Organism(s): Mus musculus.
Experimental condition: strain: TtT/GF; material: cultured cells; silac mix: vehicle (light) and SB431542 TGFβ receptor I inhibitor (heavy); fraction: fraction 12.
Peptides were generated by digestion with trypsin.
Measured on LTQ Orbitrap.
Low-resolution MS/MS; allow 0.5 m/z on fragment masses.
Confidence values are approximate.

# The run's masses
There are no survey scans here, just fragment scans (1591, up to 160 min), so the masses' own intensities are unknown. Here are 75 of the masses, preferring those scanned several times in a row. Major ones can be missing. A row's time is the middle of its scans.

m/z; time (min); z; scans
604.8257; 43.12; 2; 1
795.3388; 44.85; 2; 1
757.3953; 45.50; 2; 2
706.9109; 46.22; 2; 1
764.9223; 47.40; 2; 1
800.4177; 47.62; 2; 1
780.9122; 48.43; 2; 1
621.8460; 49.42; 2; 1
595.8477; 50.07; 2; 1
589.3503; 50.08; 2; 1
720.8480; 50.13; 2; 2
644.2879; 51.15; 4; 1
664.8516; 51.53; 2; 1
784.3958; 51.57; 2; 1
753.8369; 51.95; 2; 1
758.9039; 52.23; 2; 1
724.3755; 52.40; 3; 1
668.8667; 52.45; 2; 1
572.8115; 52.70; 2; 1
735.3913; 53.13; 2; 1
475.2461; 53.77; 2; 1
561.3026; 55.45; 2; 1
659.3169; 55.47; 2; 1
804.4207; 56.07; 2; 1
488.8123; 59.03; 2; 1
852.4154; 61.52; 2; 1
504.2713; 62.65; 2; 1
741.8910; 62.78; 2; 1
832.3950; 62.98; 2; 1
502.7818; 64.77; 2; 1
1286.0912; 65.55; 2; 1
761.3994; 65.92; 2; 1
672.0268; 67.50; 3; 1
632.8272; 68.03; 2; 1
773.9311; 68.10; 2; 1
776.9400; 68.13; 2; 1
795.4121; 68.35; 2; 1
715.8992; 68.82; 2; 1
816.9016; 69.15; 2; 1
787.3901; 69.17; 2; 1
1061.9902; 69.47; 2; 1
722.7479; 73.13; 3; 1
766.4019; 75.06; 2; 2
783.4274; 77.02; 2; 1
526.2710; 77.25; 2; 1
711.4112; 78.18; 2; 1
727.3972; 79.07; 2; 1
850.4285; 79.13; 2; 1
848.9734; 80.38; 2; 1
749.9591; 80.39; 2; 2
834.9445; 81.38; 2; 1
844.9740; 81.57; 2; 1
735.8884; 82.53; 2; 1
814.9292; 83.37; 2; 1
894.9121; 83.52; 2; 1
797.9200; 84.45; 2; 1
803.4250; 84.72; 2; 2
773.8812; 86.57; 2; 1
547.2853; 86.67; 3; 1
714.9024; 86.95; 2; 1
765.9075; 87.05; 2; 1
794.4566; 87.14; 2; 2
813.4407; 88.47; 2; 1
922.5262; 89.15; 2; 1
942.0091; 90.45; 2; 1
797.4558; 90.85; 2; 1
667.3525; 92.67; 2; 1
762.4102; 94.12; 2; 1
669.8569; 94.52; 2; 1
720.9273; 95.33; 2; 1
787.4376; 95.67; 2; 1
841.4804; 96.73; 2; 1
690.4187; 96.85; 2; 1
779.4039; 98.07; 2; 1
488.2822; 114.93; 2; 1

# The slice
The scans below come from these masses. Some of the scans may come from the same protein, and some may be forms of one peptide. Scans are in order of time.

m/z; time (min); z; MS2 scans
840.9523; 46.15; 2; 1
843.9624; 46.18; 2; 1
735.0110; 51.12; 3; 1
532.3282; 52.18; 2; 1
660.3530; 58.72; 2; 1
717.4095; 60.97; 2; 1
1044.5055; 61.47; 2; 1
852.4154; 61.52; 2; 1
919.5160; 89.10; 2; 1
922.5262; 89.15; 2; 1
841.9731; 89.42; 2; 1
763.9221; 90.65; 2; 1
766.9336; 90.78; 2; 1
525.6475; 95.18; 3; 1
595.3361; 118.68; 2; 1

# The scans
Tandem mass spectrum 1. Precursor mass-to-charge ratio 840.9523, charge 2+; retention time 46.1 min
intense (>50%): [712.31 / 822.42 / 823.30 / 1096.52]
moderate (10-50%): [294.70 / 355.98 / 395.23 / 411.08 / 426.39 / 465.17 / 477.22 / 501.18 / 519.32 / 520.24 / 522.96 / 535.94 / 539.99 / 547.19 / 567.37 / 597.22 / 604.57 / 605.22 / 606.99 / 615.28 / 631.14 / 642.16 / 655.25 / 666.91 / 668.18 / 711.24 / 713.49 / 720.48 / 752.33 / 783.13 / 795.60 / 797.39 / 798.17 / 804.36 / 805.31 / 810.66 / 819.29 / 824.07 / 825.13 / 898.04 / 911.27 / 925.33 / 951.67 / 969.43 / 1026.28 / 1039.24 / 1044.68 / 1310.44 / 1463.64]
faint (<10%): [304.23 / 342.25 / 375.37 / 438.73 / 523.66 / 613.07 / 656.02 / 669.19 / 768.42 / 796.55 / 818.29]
Hits:
#1 LQETLGQAGAGPGPSVAK, 0.99
Matched peaks: 712.31 y8, 1096.52 y13, 969.43 b10, 911.27 y11, 655.25 y7, 1026.28 b11, 783.13 y9, 720.48 y16²⁺, 605.22 y14²⁺, 501.18 y5, 1039.24 y12, 642.16 b6, 520.24 y12²⁺, 713.49 y8 13C, 752.33 b7-H2O, 1463.64 b16, 1310.44 y15

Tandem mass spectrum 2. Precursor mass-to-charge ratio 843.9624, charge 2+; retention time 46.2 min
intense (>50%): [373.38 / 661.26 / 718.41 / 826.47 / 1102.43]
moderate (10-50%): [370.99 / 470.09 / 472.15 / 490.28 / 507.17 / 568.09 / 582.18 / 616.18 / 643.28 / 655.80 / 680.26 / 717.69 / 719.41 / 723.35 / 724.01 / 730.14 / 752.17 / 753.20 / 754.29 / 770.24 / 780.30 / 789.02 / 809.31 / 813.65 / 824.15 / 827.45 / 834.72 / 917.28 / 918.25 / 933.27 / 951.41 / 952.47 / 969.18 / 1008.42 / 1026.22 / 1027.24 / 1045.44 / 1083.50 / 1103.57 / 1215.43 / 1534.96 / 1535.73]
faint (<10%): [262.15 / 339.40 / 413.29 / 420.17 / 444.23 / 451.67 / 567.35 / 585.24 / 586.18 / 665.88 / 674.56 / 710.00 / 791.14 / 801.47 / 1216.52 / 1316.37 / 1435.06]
Relative to scan 1, this peptide measures about 6.02 Da heavier. Shared peaks include scan 1's b10 and b11. Moved by the same mass: that scan's y5 to 507.17, y7 to 661.26, y8 to 718.41, y11 to 917.28, y12 to 1045.44.
Hits:
#1 LQETLGQAGAGPGPSVAK(+6), 0.98
Matched peaks: 1102.43 y13, 718.41 y8, 661.26 y7, 834.72 parent-H2O²⁺, 969.18 b10, 917.28 y11, 1103.57 y13 13C, 1026.22 b11, 719.41 y8 13C, 507.17 y5, 753.20 b7-NH3, 1215.43 y14, 824.15 b8-NH3, 752.17 b7-H2O, 1045.44 y12, 568.09 b5-NH3, 951.41 b10-H2O, 370.99 b3, 1008.42 b11-H2O, 723.35 y16²⁺, 472.15 b4, 918.25 y11 13C, 770.24 b7, 754.29 b7-NH3 13C, 1027.24 b11 13C, 643.28 y7-H2O, 585.24 b5, 1216.52 y14 13C, 1316.37 y15

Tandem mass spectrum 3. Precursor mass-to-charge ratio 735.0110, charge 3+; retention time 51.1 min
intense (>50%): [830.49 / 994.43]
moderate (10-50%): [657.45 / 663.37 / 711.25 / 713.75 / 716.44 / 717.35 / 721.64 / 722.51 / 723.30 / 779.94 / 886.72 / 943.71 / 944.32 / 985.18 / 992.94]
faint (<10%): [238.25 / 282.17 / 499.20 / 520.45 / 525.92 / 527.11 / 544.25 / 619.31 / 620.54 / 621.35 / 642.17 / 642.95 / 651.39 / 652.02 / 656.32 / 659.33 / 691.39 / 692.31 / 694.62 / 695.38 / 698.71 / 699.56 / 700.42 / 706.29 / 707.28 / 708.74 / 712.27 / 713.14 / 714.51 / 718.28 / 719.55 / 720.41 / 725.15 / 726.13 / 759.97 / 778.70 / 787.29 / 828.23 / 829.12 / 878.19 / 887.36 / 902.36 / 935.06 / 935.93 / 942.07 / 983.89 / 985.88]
Hits:
#1 SQTNLTDC(cam)PFHDQPHLMR(+6), 0.99
Matched peaks: 994.43 y16²⁺, 830.49 y13²⁺, 722.51 y11²⁺, 943.71 y15²⁺, 779.94 y12²⁺, 886.72 y14²⁺, 713.75 y11-H2O²⁺ or y11-NH3²⁺, 663.37 y16³⁺, 787.29 y6, 659.33 y5, 651.39 b11²⁺

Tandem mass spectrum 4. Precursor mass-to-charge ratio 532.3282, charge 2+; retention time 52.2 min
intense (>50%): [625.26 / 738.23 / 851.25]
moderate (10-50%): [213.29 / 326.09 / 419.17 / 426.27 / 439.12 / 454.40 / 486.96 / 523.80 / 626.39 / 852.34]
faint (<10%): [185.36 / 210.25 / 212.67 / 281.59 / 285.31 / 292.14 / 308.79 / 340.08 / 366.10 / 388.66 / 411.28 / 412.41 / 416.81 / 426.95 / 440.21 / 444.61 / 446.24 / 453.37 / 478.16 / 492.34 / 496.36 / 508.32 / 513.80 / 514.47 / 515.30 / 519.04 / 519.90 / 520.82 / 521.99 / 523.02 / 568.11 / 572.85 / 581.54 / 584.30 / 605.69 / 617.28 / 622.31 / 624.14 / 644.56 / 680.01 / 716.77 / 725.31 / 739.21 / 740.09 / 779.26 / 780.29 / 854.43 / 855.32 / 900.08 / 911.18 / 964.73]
Hits:
#1 VIILGDSGVGK(+6), 0.99
Matched peaks: 851.25 y9, 625.26 y7, 738.23 y8, 852.34 y9 13C, 439.12 b4, 626.39 y7 13C, 326.09 b3, 213.29 b2, 426.27 y9²⁺, 568.11 y6, 411.28 a4, 854.43 b9, 496.36 b5, 739.21 y8 13C, 366.10 y4, 440.21 b4 13C, 292.14 y3-NH3, 478.16 b5-H2O

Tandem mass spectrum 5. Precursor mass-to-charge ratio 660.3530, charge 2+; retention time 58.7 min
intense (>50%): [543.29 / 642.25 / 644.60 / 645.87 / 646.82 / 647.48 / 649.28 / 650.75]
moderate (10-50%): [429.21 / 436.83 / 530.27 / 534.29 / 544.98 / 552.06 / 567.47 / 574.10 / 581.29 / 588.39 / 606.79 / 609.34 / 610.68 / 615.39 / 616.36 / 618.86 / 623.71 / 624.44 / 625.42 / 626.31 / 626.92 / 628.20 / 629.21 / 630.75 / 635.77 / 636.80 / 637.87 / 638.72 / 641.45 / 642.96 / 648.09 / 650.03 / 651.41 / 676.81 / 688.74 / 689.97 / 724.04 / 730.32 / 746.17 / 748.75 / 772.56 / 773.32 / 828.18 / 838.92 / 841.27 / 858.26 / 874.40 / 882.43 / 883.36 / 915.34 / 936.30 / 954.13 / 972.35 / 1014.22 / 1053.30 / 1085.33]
Hits:
#1 AYLNQTVTEFK(+6), 0.99
Matched peaks: 543.29 y9²⁺, 972.35 y8, 629.21 y5, 530.27 y4, 1085.33 y9, 651.41 parent-H2O²⁺, 858.26 y7, 730.32 y6, 429.21 y3, 874.40 b8-NH3, 841.27 y7-NH3

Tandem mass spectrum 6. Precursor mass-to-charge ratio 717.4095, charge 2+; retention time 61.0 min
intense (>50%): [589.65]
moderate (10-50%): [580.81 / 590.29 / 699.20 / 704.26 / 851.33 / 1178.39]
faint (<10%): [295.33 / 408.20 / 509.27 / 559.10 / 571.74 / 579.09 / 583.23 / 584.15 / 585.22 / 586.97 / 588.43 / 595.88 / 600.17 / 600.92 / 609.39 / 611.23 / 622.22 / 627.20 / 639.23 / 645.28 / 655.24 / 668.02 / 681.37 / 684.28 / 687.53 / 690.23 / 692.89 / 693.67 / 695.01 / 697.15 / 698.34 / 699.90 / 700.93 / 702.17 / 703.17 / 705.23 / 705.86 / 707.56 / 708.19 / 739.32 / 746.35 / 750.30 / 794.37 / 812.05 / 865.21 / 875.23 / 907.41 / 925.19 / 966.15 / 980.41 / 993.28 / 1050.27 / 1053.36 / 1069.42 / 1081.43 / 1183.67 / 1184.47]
Hits:
#1 VGVPTETGALTLNR(+6), 0.99
Matched peaks: 589.65 y11²⁺, 580.81 y11-H2O²⁺, 1178.39 y11, 851.33 y8, 509.27 y4, 639.23 y12²⁺, 750.30 y7, 980.41 y9, 622.22 y5, 907.41 b10-H2O, 408.20 y3, 583.23 b6, 1081.43 y10, 684.28 b7, 794.37 b9-H2O

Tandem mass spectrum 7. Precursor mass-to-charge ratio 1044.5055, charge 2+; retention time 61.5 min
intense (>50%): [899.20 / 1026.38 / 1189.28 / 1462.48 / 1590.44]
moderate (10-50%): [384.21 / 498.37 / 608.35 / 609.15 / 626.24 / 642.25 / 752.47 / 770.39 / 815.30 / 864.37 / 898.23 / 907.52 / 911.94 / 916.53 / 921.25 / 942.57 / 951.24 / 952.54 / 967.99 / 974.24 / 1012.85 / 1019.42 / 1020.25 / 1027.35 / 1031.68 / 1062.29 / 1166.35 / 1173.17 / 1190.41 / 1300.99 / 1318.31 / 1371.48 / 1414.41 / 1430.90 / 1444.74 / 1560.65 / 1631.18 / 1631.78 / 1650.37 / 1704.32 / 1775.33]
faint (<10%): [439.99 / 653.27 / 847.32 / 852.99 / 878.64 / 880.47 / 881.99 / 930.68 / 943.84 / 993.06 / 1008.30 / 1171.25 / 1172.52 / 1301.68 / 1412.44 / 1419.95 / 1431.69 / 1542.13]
Hits:
#1 VSQAAAELQQYC(cam)IQNAC(cam)K(+6), 0.99
Matched peaks: 1026.38 b10, 899.20 y7, 1462.48 b13, 1590.44 b14, 1189.28 b11, 1318.31 y10, 898.23 b9, 1027.35 b10 13C, 1560.65 y12, 498.37 y4, 951.24 y16²⁺, 1062.29 y8, 626.24 y5, 1414.41 y11-NH3, 609.15 y5-NH3, 384.21 y3, 770.39 b8, 1631.78 y13, 439.99 b5-NH3, 1171.25 b11-H2O, 1008.30 b10-H2O

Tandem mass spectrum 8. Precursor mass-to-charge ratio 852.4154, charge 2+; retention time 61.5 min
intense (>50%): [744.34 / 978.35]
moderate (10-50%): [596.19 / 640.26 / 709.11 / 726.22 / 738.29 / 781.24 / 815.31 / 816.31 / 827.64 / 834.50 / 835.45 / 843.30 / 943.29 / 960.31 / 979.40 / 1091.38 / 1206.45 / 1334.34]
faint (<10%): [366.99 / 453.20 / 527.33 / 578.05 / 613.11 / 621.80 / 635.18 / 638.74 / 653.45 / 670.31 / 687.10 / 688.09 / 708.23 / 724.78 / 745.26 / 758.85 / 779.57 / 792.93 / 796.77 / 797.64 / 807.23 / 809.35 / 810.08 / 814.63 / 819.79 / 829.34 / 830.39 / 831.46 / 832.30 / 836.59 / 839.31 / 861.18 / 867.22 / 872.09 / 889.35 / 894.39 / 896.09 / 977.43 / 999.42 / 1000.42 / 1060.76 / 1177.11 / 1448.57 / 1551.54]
Hits:
#1 AALNGADIYAGC(cam)C(cam)TLK(+6), 0.99
Matched peaks: 978.35 y8, 744.34 y6, 815.31 y7, 1206.45 y10, 843.30 parent-H2O²⁺, 1091.38 y9, 726.22 b8, 781.24 y14²⁺, 943.29 b10-NH3, 960.31 b10, 1334.34 y12, 596.19 b7-NH3, 979.40 y8 13C, 816.31 y7 13C, 889.35 b9, 1551.54 b15, 687.10 y5, 708.23 b8-H2O, 613.11 b7, 745.26 y6 13C, 999.42 b11-H2O, 724.78 y13²⁺, 1448.57 y13

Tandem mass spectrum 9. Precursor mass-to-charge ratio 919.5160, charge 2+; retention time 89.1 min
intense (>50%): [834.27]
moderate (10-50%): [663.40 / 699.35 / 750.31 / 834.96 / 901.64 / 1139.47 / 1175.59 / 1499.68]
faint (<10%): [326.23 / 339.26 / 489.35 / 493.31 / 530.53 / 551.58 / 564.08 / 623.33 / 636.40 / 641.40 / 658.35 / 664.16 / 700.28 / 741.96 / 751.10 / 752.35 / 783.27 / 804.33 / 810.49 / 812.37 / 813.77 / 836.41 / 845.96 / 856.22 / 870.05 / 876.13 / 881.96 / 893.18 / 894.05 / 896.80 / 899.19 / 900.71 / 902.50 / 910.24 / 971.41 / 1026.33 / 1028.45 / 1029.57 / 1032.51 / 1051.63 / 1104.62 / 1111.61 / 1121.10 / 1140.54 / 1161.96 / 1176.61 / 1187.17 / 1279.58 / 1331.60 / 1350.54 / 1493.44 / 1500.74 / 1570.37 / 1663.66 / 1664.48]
Hits:
#1 VAPAPAGVFTDIPISNIR, 0.99
Matched peaks: 834.27 y16²⁺, 750.31 y14²⁺, 699.35 y6, 1139.47 b12, 1175.59 y10, 1499.68 y14, 663.40 b8, 812.37 y7, 1500.74 y14 13C, 1028.45 y9, 1176.61 y10 13C, 700.28 y6 13C, 1029.57 y9 13C, 1140.54 b12 13C, 1026.33 b11, 870.05 y17²⁺, 810.49 b9, 1111.61 a12

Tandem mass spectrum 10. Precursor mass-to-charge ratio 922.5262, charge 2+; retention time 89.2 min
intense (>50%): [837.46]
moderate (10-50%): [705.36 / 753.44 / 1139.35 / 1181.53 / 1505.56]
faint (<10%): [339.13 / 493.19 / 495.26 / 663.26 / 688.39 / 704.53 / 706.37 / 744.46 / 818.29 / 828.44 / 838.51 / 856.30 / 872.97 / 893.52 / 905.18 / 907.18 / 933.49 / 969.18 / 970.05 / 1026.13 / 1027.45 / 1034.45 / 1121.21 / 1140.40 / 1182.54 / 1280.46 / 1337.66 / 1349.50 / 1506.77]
Relative to scan 9, the neutral mass is about 6.02 Da heavier. Shared peaks include scan 9's b8 and b12. Moved by the same mass: scan 9's y6 to 705.36, y7 to 818.29, y9 to 1034.45, y10 to 1181.53, y14 to 1505.56.
Hits:
#1 VAPAPAGVFTDIPISNIR(+6), 0.99
Matched peaks: 837.46 y16²⁺, 753.44 y14²⁺, 705.36 y6, 1181.53 y10, 1139.35 b12, 1505.56 y14, 818.29 y7, 1034.45 y9, 663.26 b8, 828.44 y16-H2O²⁺, 872.97 y17²⁺, 1337.66 y12, 1140.40 b12 13C, 495.26 y4, 1182.54 y10 13C, 706.37 y6 13C, 1280.46 y11, 933.49 y8

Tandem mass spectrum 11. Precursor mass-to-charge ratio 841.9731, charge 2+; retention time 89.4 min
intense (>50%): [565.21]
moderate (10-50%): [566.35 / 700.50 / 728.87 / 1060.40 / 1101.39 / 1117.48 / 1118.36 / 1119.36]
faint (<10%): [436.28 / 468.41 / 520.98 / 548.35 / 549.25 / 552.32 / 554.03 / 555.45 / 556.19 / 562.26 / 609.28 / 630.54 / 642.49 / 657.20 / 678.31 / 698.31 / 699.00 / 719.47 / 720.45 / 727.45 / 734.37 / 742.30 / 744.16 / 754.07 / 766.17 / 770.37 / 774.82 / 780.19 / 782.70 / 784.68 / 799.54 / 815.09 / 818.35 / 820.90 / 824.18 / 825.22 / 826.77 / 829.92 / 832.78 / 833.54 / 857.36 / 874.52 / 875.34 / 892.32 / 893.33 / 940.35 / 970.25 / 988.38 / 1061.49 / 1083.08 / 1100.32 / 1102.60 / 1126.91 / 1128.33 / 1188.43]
Hits:
#1 LLGPNAGPDGLIPWTR(+6), 0.99
Matched peaks: 565.21 y4, 1118.36 b12, 728.87 y14²⁺, 1117.48 y10, 1101.39 b12-NH3, 700.50 y13²⁺, 1060.40 y9, 1119.36 b12 13C, 1100.32 b12-H2O or y10-NH3, 1188.43 y11, 678.31 y5, 988.38 b11-NH3, 818.35 b9-NH3, 1061.49 y9 13C, 892.32 b10

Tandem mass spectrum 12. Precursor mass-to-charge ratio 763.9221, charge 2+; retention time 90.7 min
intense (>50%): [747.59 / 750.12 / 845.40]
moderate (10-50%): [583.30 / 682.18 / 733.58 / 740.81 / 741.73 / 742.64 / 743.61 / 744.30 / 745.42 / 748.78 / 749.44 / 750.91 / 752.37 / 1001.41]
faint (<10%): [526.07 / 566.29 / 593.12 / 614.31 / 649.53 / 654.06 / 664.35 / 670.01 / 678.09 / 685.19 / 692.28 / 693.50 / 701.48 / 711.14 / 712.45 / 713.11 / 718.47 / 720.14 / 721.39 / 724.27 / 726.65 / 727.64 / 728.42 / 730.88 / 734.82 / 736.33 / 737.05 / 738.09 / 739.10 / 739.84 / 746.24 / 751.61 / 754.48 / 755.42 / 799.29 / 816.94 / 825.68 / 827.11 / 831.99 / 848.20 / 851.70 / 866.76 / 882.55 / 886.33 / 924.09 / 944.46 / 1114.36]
Hits:
#1 DALLLGVPAGSNPFR, 0.90
Matched peaks: 845.40 y8, 1001.41 y10, 583.30 b6, 944.46 y9, 664.35 b7-H2O

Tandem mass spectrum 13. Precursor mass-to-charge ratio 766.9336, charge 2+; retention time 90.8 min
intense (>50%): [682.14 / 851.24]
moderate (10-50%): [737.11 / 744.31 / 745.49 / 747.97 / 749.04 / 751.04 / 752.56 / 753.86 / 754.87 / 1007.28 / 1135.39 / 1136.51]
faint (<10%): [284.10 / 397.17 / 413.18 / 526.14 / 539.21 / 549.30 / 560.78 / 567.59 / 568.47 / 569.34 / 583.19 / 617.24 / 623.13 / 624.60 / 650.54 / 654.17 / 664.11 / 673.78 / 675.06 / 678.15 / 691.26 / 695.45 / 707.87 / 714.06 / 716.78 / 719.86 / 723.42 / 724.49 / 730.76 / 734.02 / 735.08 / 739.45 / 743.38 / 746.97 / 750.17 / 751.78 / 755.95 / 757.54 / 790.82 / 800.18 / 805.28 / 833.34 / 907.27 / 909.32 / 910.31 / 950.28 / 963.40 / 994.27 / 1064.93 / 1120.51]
Against scan 12, this peptide measures about 6.02 Da heavier. Shared peaks include scan 12's b6. Moved by the same mass: scan 12's y8 to 851.24, y9 to 950.28, y10 to 1007.28.
Hits:
#1 DALLLGVPAGSNPFR(+6), 0.99
Matched peaks: 851.24 y8, 682.14 b7, 1007.28 y10, 737.11 y7-NH3, 1120.51 y11, 526.14 b5, 950.28 y9, 583.19 b6, 413.18 b4, 539.21 y4, 994.27 b11, 907.27 b10

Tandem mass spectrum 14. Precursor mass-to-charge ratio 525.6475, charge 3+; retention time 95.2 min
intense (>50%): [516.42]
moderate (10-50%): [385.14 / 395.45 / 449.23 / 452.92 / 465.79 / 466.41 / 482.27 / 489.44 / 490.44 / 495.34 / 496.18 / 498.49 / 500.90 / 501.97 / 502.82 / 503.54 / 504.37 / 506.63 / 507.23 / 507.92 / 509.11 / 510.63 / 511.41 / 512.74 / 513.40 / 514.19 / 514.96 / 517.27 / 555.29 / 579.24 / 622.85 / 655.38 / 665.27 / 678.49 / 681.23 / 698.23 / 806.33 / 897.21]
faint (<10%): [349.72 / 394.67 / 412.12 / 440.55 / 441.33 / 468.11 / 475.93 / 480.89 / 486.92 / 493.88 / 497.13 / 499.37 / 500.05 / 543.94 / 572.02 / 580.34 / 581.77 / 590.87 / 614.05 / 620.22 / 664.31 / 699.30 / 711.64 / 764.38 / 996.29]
Hits:
#1 LASQANIAQVLAELK(+6), 0.99
Matched peaks: 498.49 b10²⁺, 555.29 b11²⁺, 806.33 y7, 678.49 y6, 579.24 y5, 385.14 b8²⁺, 897.21 b9, 655.38 b13²⁺, 698.23 b7, 449.23 b9²⁺ or y4-NH3, 590.87 b12²⁺, 349.72 b7²⁺, 996.29 b10, 581.77 b12-H2O²⁺, 699.30 b7 13C, 580.34 y5 13C, 543.94 y10-H2O²⁺

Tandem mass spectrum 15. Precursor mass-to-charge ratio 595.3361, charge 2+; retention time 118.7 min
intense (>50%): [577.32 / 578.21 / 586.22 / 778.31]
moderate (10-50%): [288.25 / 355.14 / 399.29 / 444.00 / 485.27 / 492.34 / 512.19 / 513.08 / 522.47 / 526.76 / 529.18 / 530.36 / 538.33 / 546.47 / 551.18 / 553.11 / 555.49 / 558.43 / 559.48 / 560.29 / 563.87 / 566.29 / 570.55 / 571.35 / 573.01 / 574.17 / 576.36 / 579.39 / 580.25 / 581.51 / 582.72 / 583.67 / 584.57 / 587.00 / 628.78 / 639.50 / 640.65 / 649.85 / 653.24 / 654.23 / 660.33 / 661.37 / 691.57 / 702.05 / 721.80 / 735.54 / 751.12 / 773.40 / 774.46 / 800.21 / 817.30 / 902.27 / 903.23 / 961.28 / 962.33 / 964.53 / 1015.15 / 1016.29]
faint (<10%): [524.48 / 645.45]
Hits: no confident match

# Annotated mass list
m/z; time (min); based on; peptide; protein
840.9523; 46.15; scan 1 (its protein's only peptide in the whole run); LQETLGQAGAGPGPSVAK; Ptpn23 (rests on one peptide)
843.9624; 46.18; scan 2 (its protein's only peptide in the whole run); LQETLGQAGAGPGPSVAK(+6); Ptpn23 (rests on one peptide)
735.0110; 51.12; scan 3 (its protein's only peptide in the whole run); SQTNLTDC(cam)PFHDQPHLMR(+6); Cst3 (rests on one peptide)
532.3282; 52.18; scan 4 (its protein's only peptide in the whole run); VIILGDSGVGK(+6); Rab7a (rests on one peptide)
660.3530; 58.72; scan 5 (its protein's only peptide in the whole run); AYLNQTVTEFK(+6); Usp47 (rests on one peptide)
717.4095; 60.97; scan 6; VGVPTETGALTLNR(+6); Acaa2
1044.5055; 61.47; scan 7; VSQAAAELQQYC(cam)IQNAC(cam)K(+6); Gng10
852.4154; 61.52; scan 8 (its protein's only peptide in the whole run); AALNGADIYAGC(cam)C(cam)TLK(+6); Hnrnpll (rests on one peptide)
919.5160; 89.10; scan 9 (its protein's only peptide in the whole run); VAPAPAGVFTDIPISNIR; Dlat (rests on one peptide)
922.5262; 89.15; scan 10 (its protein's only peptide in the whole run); VAPAPAGVFTDIPISNIR(+6); Dlat (rests on one peptide)
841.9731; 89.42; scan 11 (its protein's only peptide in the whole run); LLGPNAGPDGLIPWTR(+6); Stat1 (rests on one peptide)
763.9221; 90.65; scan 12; DALLLGVPAGSNPFR; Gng10
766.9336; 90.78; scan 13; DALLLGVPAGSNPFR(+6); Gng10
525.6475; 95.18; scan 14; LASQANIAQVLAELK(+6); Ap2b1 (or a close relative)
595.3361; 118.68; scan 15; no label; -

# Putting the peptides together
- Scans 7, 12 and 13: 2 peptides of Guanine nucleotide-binding protein G(I)/G(S)/G(O) subunit gamma-10 (Gng10, Q9CXP8). These scans cover residues 28-60 of its 68 residues.